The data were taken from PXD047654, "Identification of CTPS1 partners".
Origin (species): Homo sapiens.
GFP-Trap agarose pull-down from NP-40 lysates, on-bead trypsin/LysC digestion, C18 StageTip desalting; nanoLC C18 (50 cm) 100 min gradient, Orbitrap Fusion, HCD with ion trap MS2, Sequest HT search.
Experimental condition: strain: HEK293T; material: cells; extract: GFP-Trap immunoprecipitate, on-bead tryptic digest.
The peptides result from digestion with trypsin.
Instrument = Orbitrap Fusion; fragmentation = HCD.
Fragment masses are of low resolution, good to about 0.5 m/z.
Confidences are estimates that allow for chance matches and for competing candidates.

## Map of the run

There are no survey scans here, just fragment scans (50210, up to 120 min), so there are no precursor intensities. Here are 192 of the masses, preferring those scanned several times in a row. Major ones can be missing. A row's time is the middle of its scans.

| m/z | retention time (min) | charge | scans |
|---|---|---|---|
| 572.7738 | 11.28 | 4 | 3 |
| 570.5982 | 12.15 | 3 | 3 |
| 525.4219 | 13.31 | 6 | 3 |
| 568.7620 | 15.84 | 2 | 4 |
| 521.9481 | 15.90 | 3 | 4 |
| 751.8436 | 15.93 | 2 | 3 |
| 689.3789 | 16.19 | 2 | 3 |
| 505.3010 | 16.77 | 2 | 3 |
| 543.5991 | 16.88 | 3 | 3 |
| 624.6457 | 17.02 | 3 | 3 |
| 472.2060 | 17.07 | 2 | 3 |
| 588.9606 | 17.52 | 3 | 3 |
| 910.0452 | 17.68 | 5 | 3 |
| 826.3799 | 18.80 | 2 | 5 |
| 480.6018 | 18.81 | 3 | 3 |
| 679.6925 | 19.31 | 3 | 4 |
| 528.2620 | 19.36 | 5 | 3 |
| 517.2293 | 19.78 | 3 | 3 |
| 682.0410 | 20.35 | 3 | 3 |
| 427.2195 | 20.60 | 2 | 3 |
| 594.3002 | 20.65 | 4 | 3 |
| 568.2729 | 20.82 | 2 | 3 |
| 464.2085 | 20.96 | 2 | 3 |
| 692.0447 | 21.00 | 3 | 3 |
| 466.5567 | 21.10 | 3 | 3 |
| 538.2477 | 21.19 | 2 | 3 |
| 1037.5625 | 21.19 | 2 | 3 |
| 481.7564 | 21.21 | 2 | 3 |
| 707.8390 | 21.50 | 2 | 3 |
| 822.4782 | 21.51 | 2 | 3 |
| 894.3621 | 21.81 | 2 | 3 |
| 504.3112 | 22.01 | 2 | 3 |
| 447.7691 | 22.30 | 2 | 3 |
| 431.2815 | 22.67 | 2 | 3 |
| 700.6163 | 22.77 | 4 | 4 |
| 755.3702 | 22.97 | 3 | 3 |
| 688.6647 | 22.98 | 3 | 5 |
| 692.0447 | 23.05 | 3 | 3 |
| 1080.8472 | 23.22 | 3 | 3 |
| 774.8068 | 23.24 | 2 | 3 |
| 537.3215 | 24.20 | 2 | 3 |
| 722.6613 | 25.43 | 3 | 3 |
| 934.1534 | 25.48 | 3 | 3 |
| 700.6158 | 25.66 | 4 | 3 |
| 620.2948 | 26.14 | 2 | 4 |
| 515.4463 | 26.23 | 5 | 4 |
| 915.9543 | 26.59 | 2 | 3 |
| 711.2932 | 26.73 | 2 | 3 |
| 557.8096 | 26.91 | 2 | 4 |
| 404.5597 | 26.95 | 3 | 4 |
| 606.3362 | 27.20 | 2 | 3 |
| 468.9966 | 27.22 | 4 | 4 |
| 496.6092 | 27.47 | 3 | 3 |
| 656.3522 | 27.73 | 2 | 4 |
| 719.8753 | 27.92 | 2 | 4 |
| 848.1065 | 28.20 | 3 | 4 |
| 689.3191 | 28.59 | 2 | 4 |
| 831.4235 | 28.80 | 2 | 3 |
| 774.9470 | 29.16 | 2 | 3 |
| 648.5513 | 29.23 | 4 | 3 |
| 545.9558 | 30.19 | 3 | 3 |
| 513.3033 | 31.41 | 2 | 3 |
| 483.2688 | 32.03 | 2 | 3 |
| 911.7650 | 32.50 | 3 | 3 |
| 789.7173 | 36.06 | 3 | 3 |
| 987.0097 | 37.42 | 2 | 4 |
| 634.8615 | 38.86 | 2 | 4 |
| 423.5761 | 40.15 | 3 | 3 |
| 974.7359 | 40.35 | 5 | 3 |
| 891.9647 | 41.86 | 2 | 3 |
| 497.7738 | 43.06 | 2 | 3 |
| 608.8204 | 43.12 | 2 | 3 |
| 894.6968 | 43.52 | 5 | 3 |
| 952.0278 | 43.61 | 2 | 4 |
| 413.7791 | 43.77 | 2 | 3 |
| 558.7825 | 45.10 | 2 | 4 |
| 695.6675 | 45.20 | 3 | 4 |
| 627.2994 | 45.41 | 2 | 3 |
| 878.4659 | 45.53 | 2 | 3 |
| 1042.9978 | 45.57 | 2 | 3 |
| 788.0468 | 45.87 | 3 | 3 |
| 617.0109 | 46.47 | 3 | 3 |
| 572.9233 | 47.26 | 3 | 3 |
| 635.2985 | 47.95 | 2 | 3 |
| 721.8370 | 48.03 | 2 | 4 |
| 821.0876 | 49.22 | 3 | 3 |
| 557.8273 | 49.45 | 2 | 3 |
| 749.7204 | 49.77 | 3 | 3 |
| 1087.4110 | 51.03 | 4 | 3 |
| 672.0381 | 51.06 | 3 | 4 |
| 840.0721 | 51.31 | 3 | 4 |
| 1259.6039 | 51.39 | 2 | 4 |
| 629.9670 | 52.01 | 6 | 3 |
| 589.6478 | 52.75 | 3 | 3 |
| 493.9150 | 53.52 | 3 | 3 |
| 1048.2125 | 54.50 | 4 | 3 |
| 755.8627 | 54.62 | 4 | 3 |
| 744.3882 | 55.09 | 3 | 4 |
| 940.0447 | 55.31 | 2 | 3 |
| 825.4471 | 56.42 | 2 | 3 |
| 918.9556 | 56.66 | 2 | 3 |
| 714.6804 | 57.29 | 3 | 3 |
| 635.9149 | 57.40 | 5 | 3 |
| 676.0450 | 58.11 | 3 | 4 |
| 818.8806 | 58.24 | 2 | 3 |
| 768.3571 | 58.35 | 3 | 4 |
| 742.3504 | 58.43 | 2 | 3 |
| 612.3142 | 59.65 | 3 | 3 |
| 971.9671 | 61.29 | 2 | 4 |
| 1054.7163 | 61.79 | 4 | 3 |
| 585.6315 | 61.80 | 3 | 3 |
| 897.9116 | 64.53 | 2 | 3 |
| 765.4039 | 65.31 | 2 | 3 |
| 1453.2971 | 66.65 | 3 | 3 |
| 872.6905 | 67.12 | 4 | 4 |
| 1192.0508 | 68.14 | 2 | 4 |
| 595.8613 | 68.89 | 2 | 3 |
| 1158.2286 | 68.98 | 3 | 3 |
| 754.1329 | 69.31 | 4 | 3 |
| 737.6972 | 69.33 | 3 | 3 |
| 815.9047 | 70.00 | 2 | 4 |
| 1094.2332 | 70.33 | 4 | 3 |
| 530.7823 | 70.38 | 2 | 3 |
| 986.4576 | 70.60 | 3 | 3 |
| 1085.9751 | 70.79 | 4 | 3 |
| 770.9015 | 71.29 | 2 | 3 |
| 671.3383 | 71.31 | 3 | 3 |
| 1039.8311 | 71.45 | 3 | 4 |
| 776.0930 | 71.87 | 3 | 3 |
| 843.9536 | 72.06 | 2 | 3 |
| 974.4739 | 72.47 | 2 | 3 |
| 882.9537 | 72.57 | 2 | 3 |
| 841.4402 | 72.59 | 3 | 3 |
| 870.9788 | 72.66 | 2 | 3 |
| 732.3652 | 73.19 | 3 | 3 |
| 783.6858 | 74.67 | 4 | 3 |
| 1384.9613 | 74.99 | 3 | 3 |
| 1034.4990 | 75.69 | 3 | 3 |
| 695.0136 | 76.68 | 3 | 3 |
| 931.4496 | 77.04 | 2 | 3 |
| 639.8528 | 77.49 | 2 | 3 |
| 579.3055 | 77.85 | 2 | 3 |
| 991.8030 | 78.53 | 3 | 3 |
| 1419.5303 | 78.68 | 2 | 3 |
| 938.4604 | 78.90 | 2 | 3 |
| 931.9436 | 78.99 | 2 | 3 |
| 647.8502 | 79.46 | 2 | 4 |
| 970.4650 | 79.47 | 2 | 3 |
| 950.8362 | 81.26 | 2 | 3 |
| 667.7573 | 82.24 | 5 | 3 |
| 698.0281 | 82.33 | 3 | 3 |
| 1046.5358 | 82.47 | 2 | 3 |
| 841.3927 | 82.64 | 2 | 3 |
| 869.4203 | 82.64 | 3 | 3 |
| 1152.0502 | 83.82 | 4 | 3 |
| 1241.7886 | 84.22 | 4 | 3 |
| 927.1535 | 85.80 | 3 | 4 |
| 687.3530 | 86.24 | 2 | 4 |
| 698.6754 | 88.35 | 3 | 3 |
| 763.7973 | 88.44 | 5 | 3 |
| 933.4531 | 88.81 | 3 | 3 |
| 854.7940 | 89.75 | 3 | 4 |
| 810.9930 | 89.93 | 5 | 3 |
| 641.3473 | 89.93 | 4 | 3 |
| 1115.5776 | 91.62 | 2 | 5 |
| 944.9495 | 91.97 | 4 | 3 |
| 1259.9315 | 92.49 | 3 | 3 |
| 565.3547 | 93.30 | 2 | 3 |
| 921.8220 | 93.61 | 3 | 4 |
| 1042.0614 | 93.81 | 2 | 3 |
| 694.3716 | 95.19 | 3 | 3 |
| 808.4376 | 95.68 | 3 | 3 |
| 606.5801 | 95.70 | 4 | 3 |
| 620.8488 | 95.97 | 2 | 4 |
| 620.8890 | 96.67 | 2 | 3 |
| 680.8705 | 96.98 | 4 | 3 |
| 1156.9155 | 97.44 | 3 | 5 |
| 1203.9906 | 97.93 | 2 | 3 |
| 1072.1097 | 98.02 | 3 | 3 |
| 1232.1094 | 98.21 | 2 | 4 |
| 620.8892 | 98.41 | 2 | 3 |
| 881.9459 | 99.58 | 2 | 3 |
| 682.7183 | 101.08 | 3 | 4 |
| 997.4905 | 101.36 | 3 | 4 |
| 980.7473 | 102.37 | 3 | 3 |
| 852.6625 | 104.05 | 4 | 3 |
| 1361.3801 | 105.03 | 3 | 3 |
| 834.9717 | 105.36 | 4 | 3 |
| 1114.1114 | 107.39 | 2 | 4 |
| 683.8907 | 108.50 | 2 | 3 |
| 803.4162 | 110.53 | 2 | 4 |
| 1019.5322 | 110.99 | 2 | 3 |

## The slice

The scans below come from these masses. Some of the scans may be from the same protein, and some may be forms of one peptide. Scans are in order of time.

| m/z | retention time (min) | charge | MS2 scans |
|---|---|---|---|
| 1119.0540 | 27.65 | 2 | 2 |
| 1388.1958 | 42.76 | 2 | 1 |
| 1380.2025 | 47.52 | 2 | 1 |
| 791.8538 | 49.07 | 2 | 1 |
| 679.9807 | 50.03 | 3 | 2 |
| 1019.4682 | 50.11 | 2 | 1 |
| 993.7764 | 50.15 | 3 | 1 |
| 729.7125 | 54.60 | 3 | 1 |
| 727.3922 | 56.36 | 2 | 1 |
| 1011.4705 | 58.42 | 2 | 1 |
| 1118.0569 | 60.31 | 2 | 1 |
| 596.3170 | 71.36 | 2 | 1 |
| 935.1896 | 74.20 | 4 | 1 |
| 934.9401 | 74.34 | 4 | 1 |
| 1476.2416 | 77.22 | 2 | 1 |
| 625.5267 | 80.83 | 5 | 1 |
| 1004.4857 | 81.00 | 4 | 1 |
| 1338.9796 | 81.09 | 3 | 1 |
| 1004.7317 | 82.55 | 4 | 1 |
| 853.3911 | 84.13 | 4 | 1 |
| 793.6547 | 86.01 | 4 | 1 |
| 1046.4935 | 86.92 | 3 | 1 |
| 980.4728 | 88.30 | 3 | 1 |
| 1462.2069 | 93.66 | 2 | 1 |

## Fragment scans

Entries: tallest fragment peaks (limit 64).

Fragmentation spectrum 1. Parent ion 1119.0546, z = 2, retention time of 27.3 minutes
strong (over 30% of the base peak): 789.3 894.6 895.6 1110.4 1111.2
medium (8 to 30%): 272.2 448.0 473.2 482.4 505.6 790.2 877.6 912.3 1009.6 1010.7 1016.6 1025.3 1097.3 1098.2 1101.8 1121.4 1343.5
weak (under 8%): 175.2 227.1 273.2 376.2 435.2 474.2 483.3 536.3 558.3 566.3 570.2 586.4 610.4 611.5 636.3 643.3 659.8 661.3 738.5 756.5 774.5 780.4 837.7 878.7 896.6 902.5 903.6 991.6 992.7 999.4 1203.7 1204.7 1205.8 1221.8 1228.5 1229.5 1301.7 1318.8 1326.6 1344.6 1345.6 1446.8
Proposed sequence: TSPEMDIQNPDDGARKPIPR [0.99]
Peak annotations:
- 175.2: y1
- 272.2: y2
- 482.4: y4
- 610.4: y5
- 894.6: y8
- 1009.6: y9
- 1221.8: y11
- 611.5: y11^2
- 789.3: y14^2
- 912.3: y16^2
- 1025.3: y18^2
- 661.3: b6
- 774.5: b7
- 902.5: b8
- 1016.6: b9
- 1228.5: b11
- 1343.5: b12
- 877.6: y8-17
- 991.6: y9-18
- 992.7: y9-17
- 1203.7: y11-18
- 1204.7: y11-17
- 1318.8: y12-17
- 1446.8: y13-17
- 643.3: b6-18
- 756.5: b7-18
- 999.4: b9-17
- 1326.6: b12-17
- 1110.4: precursor-18^2
- 483.3: y4 M+1
- 878.7: y8-17 M+1
- 895.6: y8 M+1
- 1010.7: y9 M+1
- 1205.8: y11-17 M+1
- 1229.5: b11 M+1
- 1344.6: b12 M+1

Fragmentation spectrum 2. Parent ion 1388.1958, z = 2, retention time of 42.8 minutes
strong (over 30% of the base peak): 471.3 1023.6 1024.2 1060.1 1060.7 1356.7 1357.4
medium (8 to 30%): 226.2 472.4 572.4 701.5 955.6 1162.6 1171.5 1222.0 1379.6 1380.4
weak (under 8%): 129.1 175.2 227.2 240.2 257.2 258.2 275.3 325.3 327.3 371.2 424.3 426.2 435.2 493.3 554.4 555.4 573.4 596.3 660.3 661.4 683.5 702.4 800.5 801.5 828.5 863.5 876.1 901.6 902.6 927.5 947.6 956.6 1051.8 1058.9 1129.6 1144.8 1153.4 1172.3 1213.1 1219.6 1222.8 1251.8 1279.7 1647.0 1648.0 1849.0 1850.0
Proposed sequence: AM[+15.9949]DTPKPAVSDEKNINTFVETPVQK [0.99]
Peak annotations:
- 275.3: y2
- 471.3: y4
- 572.4: y5
- 701.5: y6
- 800.5: y7
- 947.6: y8
- 1162.6: y10
- 1647.0: y14
- 1849.0: y16
- 1171.5: y21^2
- 1222.0: y22^2
- 435.2: b4
- 660.3: b6
- 828.5: b8
- 927.5: b9
- 1129.6: b11
- 129.1: y1-18
- 257.2: y2-18
- 258.2: y2-17
- 554.4: y5-18
- 683.5: y6-18
- 472.4: y4 M+1
- 573.4: y5 M+1
- 661.4: b6 M+1
- 702.4: y6 M+1
- 801.5: y7 M+1
- 1648.0: y14 M+1
- 1850.0: y16 M+1

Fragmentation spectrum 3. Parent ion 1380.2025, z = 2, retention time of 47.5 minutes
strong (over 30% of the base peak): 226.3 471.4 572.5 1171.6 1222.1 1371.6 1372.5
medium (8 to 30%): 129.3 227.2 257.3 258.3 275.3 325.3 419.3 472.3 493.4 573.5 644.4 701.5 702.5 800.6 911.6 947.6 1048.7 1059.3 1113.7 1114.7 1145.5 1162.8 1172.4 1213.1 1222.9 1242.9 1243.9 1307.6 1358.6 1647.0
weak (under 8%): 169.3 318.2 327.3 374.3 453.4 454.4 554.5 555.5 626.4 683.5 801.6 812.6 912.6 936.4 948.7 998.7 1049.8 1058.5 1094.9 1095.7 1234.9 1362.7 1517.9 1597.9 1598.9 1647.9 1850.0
Relative to scan 2, the neutral mass is about 15.99 Da lighter. The peaks in common include scan 2's y5, y6, y7, y8, y10, y14, y21^2 and y22^2. Moved by the same mass: that scan's b4 to 419.3, b6 to 644.4, b8 to 812.6, b9 to 911.6, b11 to 1113.7.
Proposed sequence: AMDTPKPAVSDEKNINTFVETPVQK [0.99]
Peak annotations:
- 275.3: y2
- 374.3: y3
- 471.4: y4
- 572.5: y5
- 701.5: y6
- 800.6: y7
- 947.6: y8
- 1048.7: y9
- 1162.8: y10
- 1517.9: y13
- 1647.0: y14
- 1058.5: y19^2
- 1171.6: y21^2
- 1222.1: y22^2
- 318.2: b3
- 419.3: b4
- 644.4: b6
- 812.6: b8
- 911.6: b9
- 998.7: b10
- 1113.7: b11
- 1597.9: b15
- 1094.9: b20^2
- 129.3: y1-18
- 257.3: y2-18
- 258.3: y2-17
- 453.4: y4-18
- 454.4: y4-17
- 554.5: y5-18
- 683.5: y6-18
- 626.4: b6-18
- 1371.6: precursor-18^2
- 472.3: y4 M+1
- 573.5: y5 M+1
- 702.5: y6 M+1
- 801.6: y7 M+1
- 912.6: b9 M+1
- 948.7: y8 M+1
- 1049.8: y9 M+1
- 1114.7: b11 M+1
- 1598.9: b15 M+1
- 1647.9: y14 M+1

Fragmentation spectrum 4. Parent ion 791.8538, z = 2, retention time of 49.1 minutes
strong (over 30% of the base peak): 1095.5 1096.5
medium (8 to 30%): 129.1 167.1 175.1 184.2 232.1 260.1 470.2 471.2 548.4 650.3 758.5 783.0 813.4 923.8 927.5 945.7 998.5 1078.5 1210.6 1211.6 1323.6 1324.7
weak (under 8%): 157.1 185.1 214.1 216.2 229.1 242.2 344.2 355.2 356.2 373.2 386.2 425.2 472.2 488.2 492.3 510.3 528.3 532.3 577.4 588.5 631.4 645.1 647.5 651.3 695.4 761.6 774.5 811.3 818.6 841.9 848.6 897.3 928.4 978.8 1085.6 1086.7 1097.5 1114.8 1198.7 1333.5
Proposed sequence: QMLDPANYGTGMER [0.99]
Peak annotations:
- 175.1: y1
- 492.3: y4
- 650.3: y6
- 813.4: y7
- 927.5: y8
- 998.5: y9
- 1095.5: y10
- 548.4: y10^2
- 1210.6: y11
- 1323.6: y12
- 260.1: b2
- 373.2: b3
- 488.2: b4
- 157.1: y1-18
- 1078.5: y10-17
- 242.2: b2-18
- 355.2: b3-18
- 470.2: b4-18
- 232.1: a2
- 783.0: precursor-18^2
- 651.3: y6 M+1
- 928.4: y8 M+1
- 1096.5: y10 M+1
- 1211.6: y11 M+1
- 1324.7: y12 M+1

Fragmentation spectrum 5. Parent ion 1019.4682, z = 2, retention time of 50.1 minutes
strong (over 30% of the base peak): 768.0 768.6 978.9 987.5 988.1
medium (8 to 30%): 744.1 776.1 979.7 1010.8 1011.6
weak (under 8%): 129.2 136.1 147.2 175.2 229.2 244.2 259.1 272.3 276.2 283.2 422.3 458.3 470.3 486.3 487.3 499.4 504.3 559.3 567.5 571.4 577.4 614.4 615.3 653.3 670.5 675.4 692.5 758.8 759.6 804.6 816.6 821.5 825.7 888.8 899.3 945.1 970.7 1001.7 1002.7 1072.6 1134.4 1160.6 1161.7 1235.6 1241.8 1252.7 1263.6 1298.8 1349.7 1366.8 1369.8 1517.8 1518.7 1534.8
Proposed sequence: QM[+15.9949]LDPANYGTGMERWPR [0.99]
Peak annotations:
- 175.2: y1
- 272.3: y2
- 458.3: y3
- 614.4: y4
- 768.0: y13^2
- 825.7: y14^2
- 1072.6: y9-17
- 486.3: b4-18
- 1010.8: precursor-18^2
- 615.3: y4 M+1

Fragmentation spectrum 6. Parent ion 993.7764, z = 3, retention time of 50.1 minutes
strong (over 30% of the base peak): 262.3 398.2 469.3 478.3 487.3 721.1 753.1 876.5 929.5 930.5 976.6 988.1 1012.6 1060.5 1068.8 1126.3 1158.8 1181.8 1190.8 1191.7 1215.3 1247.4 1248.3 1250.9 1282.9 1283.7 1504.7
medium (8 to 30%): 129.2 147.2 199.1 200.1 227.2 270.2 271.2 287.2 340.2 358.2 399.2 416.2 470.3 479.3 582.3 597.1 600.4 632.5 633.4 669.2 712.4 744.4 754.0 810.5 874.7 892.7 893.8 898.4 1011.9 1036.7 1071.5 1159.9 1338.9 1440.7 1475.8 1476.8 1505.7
Proposed sequence: ESAQAIEDLAGFKDPAAGHTEESM[+15.9949]TDDK [0.99]
Peak annotations:
- 147.2: y1
- 262.3: y2
- 478.3: y4
- 1071.5: y9
- 633.4: y11^2
- 1504.7: y14
- 753.1: y14^2
- 810.5: y15^2
- 874.7: y16^2
- 632.5: y17^3
- 976.6: y18^2
- 1011.9: y19^2
- 1068.8: y20^2
- 1126.3: y21^2
- 1190.8: y22^2
- 1247.4: y23^2
- 1282.9: y24^2
- 898.4: y25^3
- 416.2: b4
- 487.3: b5
- 600.4: b6
- 1475.8: b14
- 129.2: y1-18
- 199.1: b2-18
- 270.2: b3-18
- 398.2: b4-18
- 469.3: b5-18
- 582.3: b6-18
- 669.2: y12^2 or y19-18^3
- 712.4: y6 or b7-17
- 988.1: precursor-18^3
- 479.3: y4 M+1
- 1476.8: b14 M+1
- 1505.7: y14 M+1

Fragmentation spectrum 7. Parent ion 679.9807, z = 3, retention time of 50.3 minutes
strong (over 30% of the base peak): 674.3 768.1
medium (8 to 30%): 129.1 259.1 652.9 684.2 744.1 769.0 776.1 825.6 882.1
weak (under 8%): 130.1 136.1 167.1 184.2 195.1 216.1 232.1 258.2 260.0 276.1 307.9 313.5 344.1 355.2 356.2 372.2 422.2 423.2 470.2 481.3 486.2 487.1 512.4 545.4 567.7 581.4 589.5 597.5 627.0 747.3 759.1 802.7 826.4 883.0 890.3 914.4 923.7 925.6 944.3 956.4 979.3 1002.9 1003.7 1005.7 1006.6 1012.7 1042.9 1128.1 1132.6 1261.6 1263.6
Proposed sequence: QM[+15.9949]LDPANYGTGMERWPR [0.99]
Peak annotations:
- 307.9: y4^2
- 627.0: y10^2
- 684.2: y11^2
- 768.1: y13^2
- 512.4: y13^3
- 825.6: y14^2
- 882.1: y15^2
- 276.1: b2
- 914.4: y7-17
- 258.2: b2-18
- 259.1: b2-17
- 486.2: b4-18
- 487.1: b4-17
- 674.3: precursor-18^3
- 136.1: imm Y

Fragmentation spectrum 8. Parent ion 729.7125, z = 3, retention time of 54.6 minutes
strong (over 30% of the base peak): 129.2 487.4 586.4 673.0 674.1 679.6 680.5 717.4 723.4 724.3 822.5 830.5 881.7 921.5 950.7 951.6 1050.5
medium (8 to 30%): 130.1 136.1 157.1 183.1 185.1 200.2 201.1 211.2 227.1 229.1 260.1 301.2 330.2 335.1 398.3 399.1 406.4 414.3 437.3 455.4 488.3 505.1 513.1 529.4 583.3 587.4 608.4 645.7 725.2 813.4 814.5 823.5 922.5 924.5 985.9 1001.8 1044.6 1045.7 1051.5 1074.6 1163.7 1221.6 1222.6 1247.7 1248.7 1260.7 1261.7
Proposed sequence: ATKIPCESPPLEVVDTTASTK [0.98]
Peak annotations:
- 335.1: y3
- 406.4: y4
- 608.4: y6
- 723.4: y7
- 822.5: y8
- 921.5: y9
- 1050.5: y10
- 1163.7: y11
- 1260.7: y12
- 679.6: y13^2
- 301.2: b3
- 414.3: b4
- 830.5: b8
- 513.1: b10^2
- 129.2: y1-18
- 813.4: b8-17
- 586.4: a6
- 724.3: y7 M+1
- 823.5: y8 M+1
- 922.5: y9 M+1
- 1051.5: y10 M+1
- 1261.7: y12 M+1

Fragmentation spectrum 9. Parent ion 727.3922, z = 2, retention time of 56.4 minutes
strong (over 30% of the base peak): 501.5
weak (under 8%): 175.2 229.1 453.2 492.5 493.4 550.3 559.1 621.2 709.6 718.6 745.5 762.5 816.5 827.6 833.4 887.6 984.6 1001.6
Proposed sequence: [-17.0265]-QILDPAASVTGSRR [0.90]
Peak annotations:
- 175.2: y1
- 501.5: y10^2
- 745.5: y7-17
- 718.6: precursor-18^2

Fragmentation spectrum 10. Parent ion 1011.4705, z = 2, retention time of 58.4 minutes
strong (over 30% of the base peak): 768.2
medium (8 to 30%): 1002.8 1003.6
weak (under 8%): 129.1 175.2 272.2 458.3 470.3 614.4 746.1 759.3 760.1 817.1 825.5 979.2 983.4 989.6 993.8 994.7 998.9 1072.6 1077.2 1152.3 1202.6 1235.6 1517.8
Compared with scan 5, the neutral mass is about 16.00 Da lighter. Recurring here: scan 5's y1, y2, y3, y4 and y13^2.
Proposed sequence: QMLDPANYGTGMERWPR [0.90]
Peak annotations:
- 175.2: y1
- 272.2: y2
- 458.3: y3
- 614.4: y4
- 768.2: y13^2
- 470.3: b4-18
- 1002.8: precursor-18^2

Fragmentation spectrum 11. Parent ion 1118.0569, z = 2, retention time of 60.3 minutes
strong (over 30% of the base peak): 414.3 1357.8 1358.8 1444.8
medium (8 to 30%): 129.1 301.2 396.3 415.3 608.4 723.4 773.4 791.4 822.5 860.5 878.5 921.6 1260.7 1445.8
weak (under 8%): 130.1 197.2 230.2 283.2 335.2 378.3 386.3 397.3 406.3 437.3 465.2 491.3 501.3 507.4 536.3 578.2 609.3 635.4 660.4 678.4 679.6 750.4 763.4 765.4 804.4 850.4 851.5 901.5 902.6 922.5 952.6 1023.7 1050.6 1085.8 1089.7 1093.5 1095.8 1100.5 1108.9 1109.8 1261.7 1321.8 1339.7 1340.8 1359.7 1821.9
Compared with scan 8, the neutral mass is about 47.98 Da heavier. The peaks in common include scan 8's y3, y4, y6, y7, y8, y9, y10 and y12. Moved by the same mass: scan 8's b8 to 878.5.
Proposed sequence: ATKIPC[+47.9847]ESPPLEVVDTTASTK [0.85]
Peak annotations:
- 335.2: y3
- 406.3: y4
- 507.4: y5
- 608.4: y6
- 723.4: y7
- 822.5: y8
- 921.6: y9
- 1050.6: y10
- 1260.7: y12
- 1357.8: y13
- 1444.8: y14
- 1821.9: y17
- 301.2: b3
- 414.3: b4
- 791.4: b7
- 878.5: b8
- 129.1: y1-18
- 230.2: y2-18
- 1339.7: y13-18
- 283.2: b3-18
- 396.3: b4-18
- 773.4: b7-18
- 860.5: b8-18
- 386.3: a4
- 763.4: a7
- 850.4: a8
- 415.3: b4 M+1
- 609.3: y6 M+1
- 922.5: y9 M+1
- 1261.7: y12 M+1
- 1358.8: y13 M+1
- 1445.8: y14 M+1

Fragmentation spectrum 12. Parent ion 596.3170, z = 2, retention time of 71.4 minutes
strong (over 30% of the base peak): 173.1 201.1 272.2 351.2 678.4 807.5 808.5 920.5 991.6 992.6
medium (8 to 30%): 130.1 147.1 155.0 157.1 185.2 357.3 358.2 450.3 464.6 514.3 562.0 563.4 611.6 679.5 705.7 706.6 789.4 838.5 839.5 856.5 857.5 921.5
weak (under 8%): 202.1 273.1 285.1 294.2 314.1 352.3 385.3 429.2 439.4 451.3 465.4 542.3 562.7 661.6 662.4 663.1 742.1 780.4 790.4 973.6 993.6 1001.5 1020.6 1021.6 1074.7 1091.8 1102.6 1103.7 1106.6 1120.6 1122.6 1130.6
Proposed sequence: AEALEDLVGFK [0.99]
Peak annotations:
- 147.1: y1
- 294.2: y2
- 351.2: y3
- 450.3: y4
- 563.4: y5
- 678.4: y6
- 807.5: y7
- 920.5: y8
- 991.6: y9
- 1120.6: y10
- 201.1: b2
- 272.2: b3
- 385.3: b4
- 514.3: b5
- 130.1: y1-17
- 789.4: y7-18
- 973.6: y9-18
- 1102.6: y10-18
- 173.1: a2
- 357.3: a4
- 352.3: y3 M+1
- 451.3: y4 M+1
- 679.5: y6 M+1
- 808.5: y7 M+1
- 921.5: y8 M+1
- 992.6: y9 M+1

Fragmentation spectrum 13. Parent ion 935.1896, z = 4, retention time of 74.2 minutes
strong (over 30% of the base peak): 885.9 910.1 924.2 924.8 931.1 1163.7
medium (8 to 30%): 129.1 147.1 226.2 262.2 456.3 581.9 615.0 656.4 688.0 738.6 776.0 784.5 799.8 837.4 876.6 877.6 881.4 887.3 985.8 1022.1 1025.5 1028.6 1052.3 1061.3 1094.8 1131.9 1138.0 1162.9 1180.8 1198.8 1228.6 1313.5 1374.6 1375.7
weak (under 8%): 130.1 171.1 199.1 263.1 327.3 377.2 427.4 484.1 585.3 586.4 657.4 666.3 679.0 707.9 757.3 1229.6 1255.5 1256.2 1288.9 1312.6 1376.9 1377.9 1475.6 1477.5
Proposed sequence: TPKEEAQSLEDLAGFKELFQTPDHTEESTTDDK picked at isotope +1 [0.80] / TPKEEAQSLEDLAGFKELFQ[+0.9840]TPDHTEESTTDDK [0.10]
Either deamidation, or the instrument picked a heavier isotope.
Peak annotations for the leading candidate:
- 147.1: y1
- 262.2: y2
- 377.2: y3
- 666.3: y6
- 924.8: y8
- 1025.5: y9
- 581.9: y10^2
- 1374.6: y12
- 688.0: y12^2
- 1475.6: y13
- 738.6: y13^2
- 1061.3: y18^2
- 707.9: y18^3
- 776.0: y20^3
- 1198.8: y21^2
- 1255.5: y22^2
- 837.4: y22^3
- 1312.6: y23^2
- 1477.5: y26^2
- 1094.8: y29^3
- 1138.0: y30^3
- 199.1: b2
- 327.3: b3
- 456.3: b4
- 585.3: b5
- 656.4: b6
- 784.5: b7
- 1228.6: b11
- 615.0: b11^2
- 1131.9: b20^2
- 129.1: y1-18
- 171.1: a2
- 1162.9: y20^2 or y10
- 1229.6: b11 M+1
- 1375.7: y12 M+1

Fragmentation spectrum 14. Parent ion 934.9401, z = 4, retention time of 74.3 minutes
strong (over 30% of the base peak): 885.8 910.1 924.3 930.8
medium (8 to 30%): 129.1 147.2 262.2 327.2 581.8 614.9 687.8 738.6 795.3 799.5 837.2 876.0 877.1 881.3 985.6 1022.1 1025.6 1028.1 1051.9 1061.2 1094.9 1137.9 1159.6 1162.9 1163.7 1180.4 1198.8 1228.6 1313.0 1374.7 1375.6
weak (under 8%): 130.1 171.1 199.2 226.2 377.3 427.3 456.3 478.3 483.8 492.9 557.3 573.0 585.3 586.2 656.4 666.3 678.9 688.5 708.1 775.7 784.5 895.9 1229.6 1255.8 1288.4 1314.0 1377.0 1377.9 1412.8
Proposed sequence: TPKEEAQSLEDLAGFKELFQTPDHTEESTTDDK [0.99]
Peak annotations:
- 147.2: y1
- 262.2: y2
- 377.3: y3
- 478.3: y4
- 666.3: y6
- 795.3: y7
- 924.3: y8
- 1025.6: y9
- 581.8: y10^2
- 1374.7: y12
- 687.8: y12^2
- 738.6: y13^2
- 1061.2: y18^2
- 1198.8: y21^2
- 799.5: y21^3
- 837.2: y22^3
- 1313.0: y23^2
- 1028.1: y27^3
- 1094.9: y29^3
- 1137.9: y30^3
- 1180.4: y31^3
- 199.2: b2
- 327.2: b3
- 456.3: b4
- 585.3: b5
- 656.4: b6
- 784.5: b7
- 492.9: b9^2
- 1228.6: b11
- 614.9: b11^2
- 1412.8: b13
- 1288.4: b23^2
- 1159.6: b31^3
- 129.1: y1-18
- 171.1: a2
- 1162.9: y20^2 or y10
- 930.8: precursor-18^4
- 586.2: b5 M+1
- 1229.6: b11 M+1
- 1375.6: y12 M+1

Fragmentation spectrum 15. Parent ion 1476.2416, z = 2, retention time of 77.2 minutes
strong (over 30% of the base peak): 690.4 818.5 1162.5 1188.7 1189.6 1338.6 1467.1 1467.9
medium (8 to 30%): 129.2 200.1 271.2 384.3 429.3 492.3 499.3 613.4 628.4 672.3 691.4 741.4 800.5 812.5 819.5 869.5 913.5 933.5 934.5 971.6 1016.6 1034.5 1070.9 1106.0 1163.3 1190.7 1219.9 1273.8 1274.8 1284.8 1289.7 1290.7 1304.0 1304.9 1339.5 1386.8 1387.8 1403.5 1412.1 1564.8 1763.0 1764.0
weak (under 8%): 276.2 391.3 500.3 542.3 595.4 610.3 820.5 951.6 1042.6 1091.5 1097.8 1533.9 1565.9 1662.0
Proposed sequence: AQALEDLAGFKELFQTPGTDKPTTDEK picked at isotope +1 [0.98]
Peak annotations:
- 276.2: y2
- 391.3: y3
- 492.3: y4
- 690.4: y6
- 818.5: y7
- 933.5: y8
- 1034.5: y9
- 1091.5: y10
- 1188.7: y11
- 1289.7: y12
- 1564.8: y14
- 1162.5: y21^2
- 1219.9: y22^2
- 200.1: b2
- 271.2: b3
- 384.3: b4
- 628.4: b6
- 741.4: b7
- 812.5: b8
- 869.5: b9
- 1016.6: b10
- 1273.8: b12
- 1386.8: b13
- 1533.9: b14
- 1662.0: b15
- 1763.0: b16
- 1338.6: b25^2
- 129.2: y1-18
- 672.3: y6-18
- 800.5: y7-18
- 610.3: b6-18
- 1467.1: precursor-18^2
- 691.4: y6 M+1
- 819.5: y7 M+1
- 1189.6: y11 M+1
- 1274.8: b12 M+1
- 1290.7: y12 M+1
- 1387.8: b13 M+1
- 1565.9: y14 M+1
- 1764.0: b16 M+1

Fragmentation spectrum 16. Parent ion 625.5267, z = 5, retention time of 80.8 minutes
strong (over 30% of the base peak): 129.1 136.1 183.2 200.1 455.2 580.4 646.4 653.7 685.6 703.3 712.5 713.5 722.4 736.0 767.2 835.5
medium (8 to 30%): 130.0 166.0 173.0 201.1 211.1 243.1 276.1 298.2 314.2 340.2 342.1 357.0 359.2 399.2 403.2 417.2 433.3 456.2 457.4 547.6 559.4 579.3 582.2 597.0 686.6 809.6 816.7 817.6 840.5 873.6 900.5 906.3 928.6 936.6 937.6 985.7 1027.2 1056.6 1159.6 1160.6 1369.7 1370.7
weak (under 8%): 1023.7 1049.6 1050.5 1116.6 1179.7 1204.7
Proposed sequence: AQPLEDLAGLKELFQTPICTDKPTTHEK [0.90]
Peak annotations:
- 276.1: y2
- 712.5: y6
- 357.0: y6^2
- 840.5: y7
- 1056.6: y9
- 1159.6: y10
- 580.4: y10^2
- 1369.7: y12
- 685.6: y12^2
- 736.0: y13^2
- 873.6: y15^2
- 200.1: b2
- 767.2: b7
- 129.1: y1-18
- 985.7: y17-18^2
- 1049.6: y18-18^2
- 1050.5: y18-17^2
- 183.2: b2-17
- 1160.6: y10 M+1
- 1370.7: y12 M+1

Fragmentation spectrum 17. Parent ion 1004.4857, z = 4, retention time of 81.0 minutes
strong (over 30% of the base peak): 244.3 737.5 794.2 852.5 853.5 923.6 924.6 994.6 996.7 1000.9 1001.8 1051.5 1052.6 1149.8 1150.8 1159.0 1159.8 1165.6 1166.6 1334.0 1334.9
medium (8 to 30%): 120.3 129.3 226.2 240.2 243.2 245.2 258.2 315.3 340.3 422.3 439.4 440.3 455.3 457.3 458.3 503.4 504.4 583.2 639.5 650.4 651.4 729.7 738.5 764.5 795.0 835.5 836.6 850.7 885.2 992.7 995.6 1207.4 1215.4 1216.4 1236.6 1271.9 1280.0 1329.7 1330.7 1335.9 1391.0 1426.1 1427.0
Proposed sequence: EKAQPLEDLASFQELSQTPGHTEELANGAADSFTSAPK [0.99]
Peak annotations:
- 244.3: y2
- 315.3: y3
- 503.4: y5
- 650.4: y6
- 737.5: y7
- 852.5: y8
- 923.6: y9
- 994.6: y10
- 1051.5: y11
- 1165.6: y12
- 1236.6: y13
- 1000.9: y20^2
- 1159.0: y23^2
- 1215.4: y24^2
- 1280.0: y25^2
- 258.2: b2
- 457.3: b4
- 1329.7: b12
- 729.7: b13^2
- 794.2: b14^2
- 850.7: b15^2
- 1334.0: b24^2
- 1426.1: b26^2
- 226.2: y2-18
- 835.5: y8-17
- 240.2: b2-18
- 439.4: b4-18
- 440.3: b4-17
- 639.5: a6
- 996.7: a9
- 120.3: imm F
- 738.5: y7 M+1
- 853.5: y8 M+1
- 924.6: y9 M+1
- 995.6: y10 M+1
- 1052.6: y11 M+1
- 1166.6: y12 M+1
- 1330.7: b12 M+1

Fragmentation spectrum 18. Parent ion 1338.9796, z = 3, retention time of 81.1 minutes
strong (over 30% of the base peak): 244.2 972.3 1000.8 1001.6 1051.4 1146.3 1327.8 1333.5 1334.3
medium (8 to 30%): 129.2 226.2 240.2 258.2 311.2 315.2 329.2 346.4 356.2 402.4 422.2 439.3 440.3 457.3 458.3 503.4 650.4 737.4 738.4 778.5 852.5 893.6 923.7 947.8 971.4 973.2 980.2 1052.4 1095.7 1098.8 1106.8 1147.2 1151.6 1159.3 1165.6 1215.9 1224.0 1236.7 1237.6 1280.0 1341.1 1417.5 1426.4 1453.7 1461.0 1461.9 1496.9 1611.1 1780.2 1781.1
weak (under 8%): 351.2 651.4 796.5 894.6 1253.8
Same neutral mass as scan 17, at another charge and at about the same time. Recurring here: scan 17's y5, y6, y7, y8, y12, y13, y20^2 and y25^2.
Proposed sequence: EKAQPLEDLASFQELSQTPGHTEELANGAADSFTSAPK [0.99]
Peak annotations:
- 244.2: y2
- 315.2: y3
- 402.4: y4
- 503.4: y5
- 650.4: y6
- 737.4: y7
- 852.5: y8
- 1165.6: y12
- 1236.7: y13
- 923.7: y18^2
- 1000.8: y20^2
- 1051.4: y21^2
- 1280.0: y25^2
- 1417.5: y27^2
- 1461.0: y28^2
- 1780.2: y34^2
- 258.2: b2
- 329.2: b3
- 457.3: b4
- 796.5: b7
- 1095.7: b10
- 129.2: y1-18
- 226.2: y2-18
- 240.2: b2-18
- 311.2: b3-18
- 439.3: b4-18
- 778.5: b7-18
- 458.3: b4 M+1
- 738.4: y7 M+1
- 1237.6: y13 M+1

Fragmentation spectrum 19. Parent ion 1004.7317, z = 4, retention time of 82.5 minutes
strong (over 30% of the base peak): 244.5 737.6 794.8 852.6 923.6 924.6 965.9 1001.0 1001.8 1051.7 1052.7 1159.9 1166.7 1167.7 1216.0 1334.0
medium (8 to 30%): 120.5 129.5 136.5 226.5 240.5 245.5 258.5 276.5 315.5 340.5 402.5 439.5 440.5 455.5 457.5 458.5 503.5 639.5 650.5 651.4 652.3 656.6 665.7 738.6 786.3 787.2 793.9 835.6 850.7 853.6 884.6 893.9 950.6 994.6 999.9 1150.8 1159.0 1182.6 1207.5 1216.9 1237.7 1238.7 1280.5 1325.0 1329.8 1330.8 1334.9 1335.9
Relative to scan 18, the neutral mass is about 0.98 Da heavier. Shared peaks include that scan's b4, y2, y4, y5, y6, y7 and y8.
Proposed sequence: EKAQPLEDLASFQELSQTPGHTEELAN[+0.9840]GAADSFTSAPK [0.80]
Peak annotations:
- 244.5: y2
- 402.5: y4
- 503.5: y5
- 650.5: y6
- 737.6: y7
- 852.6: y8
- 923.6: y9
- 994.6: y10
- 1051.7: y11
- 1166.7: y12
- 1237.7: y13
- 1216.0: y24^2
- 1280.5: y25^2
- 457.5: b4
- 1182.6: b11
- 1329.8: b12
- 665.7: b12^2
- 850.7: b15^2
- 1334.0: b24^2
- 1325.0: b24-18^2
- 639.5: a6
- 738.6: y7 M+1
- 853.6: y8 M+1
- 924.6: y9 M+1
- 1052.7: y11 M+1
- 1167.7: y12 M+1
- 1238.7: y13 M+1
- 1330.8: b12 M+1

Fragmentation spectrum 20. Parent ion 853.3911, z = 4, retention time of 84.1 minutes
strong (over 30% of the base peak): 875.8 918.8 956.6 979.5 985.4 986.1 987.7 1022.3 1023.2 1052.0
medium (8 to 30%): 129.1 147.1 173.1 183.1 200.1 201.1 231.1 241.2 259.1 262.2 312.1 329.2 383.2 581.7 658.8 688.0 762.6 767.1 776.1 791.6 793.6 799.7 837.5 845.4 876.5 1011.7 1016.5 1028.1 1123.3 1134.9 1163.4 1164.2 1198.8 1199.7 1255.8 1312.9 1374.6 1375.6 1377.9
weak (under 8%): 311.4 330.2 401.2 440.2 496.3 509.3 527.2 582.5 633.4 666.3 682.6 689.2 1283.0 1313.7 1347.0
Relative to scan 14, the neutral mass is about 326.20 Da lighter. The peaks in common include scan 14's y6, y10^2, y12, y12^2, y21^2, y21^3, y23^2 and y27^3. Moved by the same mass: that scan's b5 to 259.1 (b2 here).
Proposed sequence: EEAQSLEDLAGFKELFQTPDHTEESTTDDK [0.99]
Peak annotations:
- 147.1: y1
- 262.2: y2
- 666.3: y6
- 581.7: y10^2
- 1374.6: y12
- 688.0: y12^2
- 1134.9: y19^2
- 1163.4: y20^2
- 776.1: y20^3
- 1198.8: y21^2
- 799.7: y21^3
- 1312.9: y23^2
- 918.8: y24^3
- 956.6: y25^3
- 985.4: y26^3
- 1028.1: y27^3
- 259.1: b2
- 129.1: y1-18
- 241.2: b2-18
- 312.1: b3-18
- 440.2: b4-18
- 527.2: b5-18
- 231.1: a2
- 875.8: y15^2 or y23^3
- 1052.0: y28^3 or y18-18^2
- 1375.6: y12 M+1

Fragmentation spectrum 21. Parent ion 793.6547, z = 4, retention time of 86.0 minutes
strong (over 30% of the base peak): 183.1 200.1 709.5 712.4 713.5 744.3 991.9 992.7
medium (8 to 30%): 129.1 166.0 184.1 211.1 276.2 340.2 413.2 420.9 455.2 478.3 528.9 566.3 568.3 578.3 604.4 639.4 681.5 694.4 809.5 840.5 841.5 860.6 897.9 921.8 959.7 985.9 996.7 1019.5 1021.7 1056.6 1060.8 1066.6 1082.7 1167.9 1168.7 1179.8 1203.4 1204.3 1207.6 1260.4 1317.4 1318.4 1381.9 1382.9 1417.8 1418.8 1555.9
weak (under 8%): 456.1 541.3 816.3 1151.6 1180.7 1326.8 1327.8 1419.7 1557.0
Compared with scan 16, this peptide measures about 47.99 Da heavier. The peaks in common include that scan's b2, y2, y6, y7 and y9. Moved by the same mass, divided by the ion's charge: scan 16's y10 to 1207.6, y10^2 to 604.4, y12 to 1417.8, y12^2 to 709.5, y15^2 to 897.9.
Proposed sequence: AQPLEDLAGLKELFQTPIC[+47.9847]TDKPTTHEK [0.90]
Peak annotations:
- 276.2: y2
- 413.2: y3
- 712.4: y6
- 840.5: y7
- 420.9: y7^2
- 478.3: y8^2
- 1056.6: y9
- 528.9: y9^2
- 1207.6: y10
- 604.4: y10^2
- 1417.8: y12
- 709.5: y12^2
- 897.9: y15^2
- 1082.7: y18^2
- 1167.9: y20^2
- 1203.4: y21^2
- 1317.4: y23^2
- 1381.9: y24^2
- 921.8: y24^3
- 991.9: y26^3
- 200.1: b2
- 129.1: y1-18
- 694.4: y6-18
- 183.1: b2-17
- 713.5: y6 M+1
- 841.5: y7 M+1
- 1418.8: y12 M+1

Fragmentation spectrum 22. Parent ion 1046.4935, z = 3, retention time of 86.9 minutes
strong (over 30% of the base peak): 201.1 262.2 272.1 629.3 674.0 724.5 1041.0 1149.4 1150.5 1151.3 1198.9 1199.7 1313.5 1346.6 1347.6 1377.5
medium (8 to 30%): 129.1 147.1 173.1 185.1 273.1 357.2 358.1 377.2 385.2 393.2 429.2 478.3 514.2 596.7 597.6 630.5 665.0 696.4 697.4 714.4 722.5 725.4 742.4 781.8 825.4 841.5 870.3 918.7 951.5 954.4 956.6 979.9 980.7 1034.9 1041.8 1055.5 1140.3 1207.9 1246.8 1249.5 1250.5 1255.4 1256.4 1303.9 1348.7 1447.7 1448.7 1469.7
Against scan 12, this peptide measures about 1945.84 Da heavier. Recurring here: scan 12's b2, b3, b4, b5 and y1.
Proposed sequence: AEALEDLVGFKELFQTPGHTEESMTDDK [0.99]
Peak annotations:
- 147.1: y1
- 262.2: y2
- 377.2: y3
- 478.3: y4
- 696.4: y6
- 825.4: y7
- 954.4: y8
- 1055.5: y9
- 1249.5: y11
- 1346.6: y12
- 674.0: y12^2
- 1447.7: y13
- 1149.4: y20^2
- 1198.9: y21^2
- 1255.4: y22^2
- 1377.5: y24^2
- 979.9: y26^3
- 201.1: b2
- 272.1: b3
- 385.2: b4
- 514.2: b5
- 629.3: b6
- 742.4: b7
- 841.5: b8
- 781.8: b14^2
- 129.1: y1-18
- 1140.3: y20-18^2
- 173.1: a2
- 357.2: a4
- 714.4: a7
- 724.5: y13^2 or b7-18
- 918.7: y16^2 or y24^3
- 630.5: b6 M+1
- 1347.6: y12 M+1
- 1448.7: y13 M+1

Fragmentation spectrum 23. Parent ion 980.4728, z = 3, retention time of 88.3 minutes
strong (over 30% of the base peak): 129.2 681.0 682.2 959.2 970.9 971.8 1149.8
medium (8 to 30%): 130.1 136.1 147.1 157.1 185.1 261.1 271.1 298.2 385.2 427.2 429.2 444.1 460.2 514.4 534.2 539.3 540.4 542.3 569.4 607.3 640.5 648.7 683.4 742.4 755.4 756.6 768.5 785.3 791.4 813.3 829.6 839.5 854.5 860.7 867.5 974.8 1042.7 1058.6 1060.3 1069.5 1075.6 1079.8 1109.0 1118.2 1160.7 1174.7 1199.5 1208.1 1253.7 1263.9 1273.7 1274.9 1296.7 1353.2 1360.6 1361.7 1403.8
Proposed sequence: ALEDLVDFKELFSAPGHTEESM[+15.9949]TIDK picked at isotope +1 [0.90]
Peak annotations:
- 147.1: y1
- 839.5: y7
- 1069.5: y9
- 1360.6: y12
- 681.0: y12^2
- 1149.8: y20^2
- 185.1: b2
- 429.2: b4
- 542.3: b5
- 1160.7: b10
- 1273.7: b11
- 129.2: y1-18
- 829.6: b15-18^2
- 157.1: a2
- 1274.9: b11 M+1
- 1361.7: y12 M+1

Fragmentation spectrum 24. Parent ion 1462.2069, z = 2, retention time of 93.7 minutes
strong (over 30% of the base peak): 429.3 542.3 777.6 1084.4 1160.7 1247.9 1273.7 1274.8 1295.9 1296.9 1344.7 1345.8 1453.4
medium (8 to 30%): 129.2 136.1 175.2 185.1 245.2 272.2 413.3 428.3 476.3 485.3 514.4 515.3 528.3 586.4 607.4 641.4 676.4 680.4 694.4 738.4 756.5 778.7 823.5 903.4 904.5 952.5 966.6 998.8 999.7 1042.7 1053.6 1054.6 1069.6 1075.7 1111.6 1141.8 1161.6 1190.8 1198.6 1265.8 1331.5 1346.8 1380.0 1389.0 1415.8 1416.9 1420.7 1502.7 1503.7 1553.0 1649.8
Proposed sequence: ALEDLVDFKELFSAPGHTEESMTIDK picked at isotope +1 [0.99]
Peak annotations:
- 476.3: y4
- 607.4: y5
- 694.4: y6
- 823.5: y7
- 952.5: y8
- 1053.6: y9
- 1344.7: y12
- 1415.8: y13
- 1502.7: y14
- 1649.8: y15
- 1084.4: y19^2
- 1141.8: y20^2
- 1247.9: y22^2
- 185.1: b2
- 429.3: b4
- 542.3: b5
- 641.4: b6
- 756.5: b7
- 903.4: b8
- 1160.7: b10
- 1273.7: b11
- 1420.7: b12
- 1274.8: b23^2
- 1389.0: b25^2
- 129.2: y1-18
- 245.2: y2-17
- 676.4: y6-18
- 738.4: b7-18
- 514.4: a5
- 1054.6: y9 M+1
- 1161.6: b10 M+1
- 1345.8: y12 M+1
- 1416.9: y13 M+1
- 1503.7: y14 M+1

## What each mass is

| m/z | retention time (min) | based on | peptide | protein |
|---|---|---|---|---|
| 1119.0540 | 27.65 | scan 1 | TSPEMDIQNPDDGARKPIPR | MKI67 |
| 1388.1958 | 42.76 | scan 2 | AM[+15.9949]DTPKPAVSDEKNINTFVETPVQK | MKI67 |
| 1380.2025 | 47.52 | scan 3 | AMDTPKPAVSDEKNINTFVETPVQK | MKI67 |
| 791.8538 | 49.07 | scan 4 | QMLDPANYGTGMER | MKI67 |
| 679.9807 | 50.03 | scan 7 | QM[+15.9949]LDPANYGTGMERWPR | MKI67 |
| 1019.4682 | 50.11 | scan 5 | QM[+15.9949]LDPANYGTGMERWPR | MKI67 |
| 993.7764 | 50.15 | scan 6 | ESAQAIEDLAGFKDPAAGHTEESM[+15.9949]TDDK | MKI67 |
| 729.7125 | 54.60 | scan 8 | ATKIPCESPPLEVVDTTASTK | MKI67 |
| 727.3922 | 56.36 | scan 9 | [-17.0265]-QILDPAASVTGSRR | MKI67 |
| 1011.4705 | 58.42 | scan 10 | QMLDPANYGTGMERWPR | MKI67 |
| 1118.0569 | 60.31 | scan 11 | ATKIPC[+47.9847]ESPPLEVVDTTASTK | MKI67 |
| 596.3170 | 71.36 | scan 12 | AEALEDLVGFK | MKI67 |
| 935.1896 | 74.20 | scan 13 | TPKEEAQSLEDLAGFKELFQTPDHTEESTTDDK picked at isotope +1 (uncertain) | MKI67 |
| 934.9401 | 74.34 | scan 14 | TPKEEAQSLEDLAGFKELFQTPDHTEESTTDDK | MKI67 |
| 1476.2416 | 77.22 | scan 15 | AQALEDLAGFKELFQTPGTDKPTTDEK picked at isotope +1 | MKI67 |
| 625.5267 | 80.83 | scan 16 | AQPLEDLAGLKELFQTPICTDKPTTHEK | MKI67 |
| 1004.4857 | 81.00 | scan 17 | EKAQPLEDLASFQELSQTPGHTEELANGAADSFTSAPK | MKI67 |
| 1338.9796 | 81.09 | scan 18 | EKAQPLEDLASFQELSQTPGHTEELANGAADSFTSAPK | MKI67 |
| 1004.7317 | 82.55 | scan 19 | EKAQPLEDLASFQELSQTPGHTEELAN[+0.9840]GAADSFTSAPK (uncertain) | MKI67, if the peptide is right |
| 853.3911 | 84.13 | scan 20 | EEAQSLEDLAGFKELFQTPDHTEESTTDDK | MKI67 |
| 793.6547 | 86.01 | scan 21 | AQPLEDLAGLKELFQTPIC[+47.9847]TDKPTTHEK | MKI67 |
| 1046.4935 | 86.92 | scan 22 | AEALEDLVGFKELFQTPGHTEESMTDDK | MKI67 |
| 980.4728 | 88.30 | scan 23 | ALEDLVDFKELFSAPGHTEESM[+15.9949]TIDK picked at isotope +1 | MKI67 |
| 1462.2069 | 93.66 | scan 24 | ALEDLVDFKELFSAPGHTEESMTIDK picked at isotope +1 | MKI67 |

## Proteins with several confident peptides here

- Scans 1, 2, 3, 4, 5, 6, 7, 8, 9, 10, 11, 12, 13, 14, 15, 16, 17, 18, 20, 21, 22, 23 and 24: 15 peptides of Proliferation marker protein Ki-67 (MKI67, P46013). These scans cover residues 2048-2097, 2188-2215, 2310-2336, 2386-2410, 2431-2458, 2531-2544, 2555-2580, 2701-2721, 2792-2819, 2910-2947 and 3127-3146 of its 3256 residues. Scan 19 may belong here too.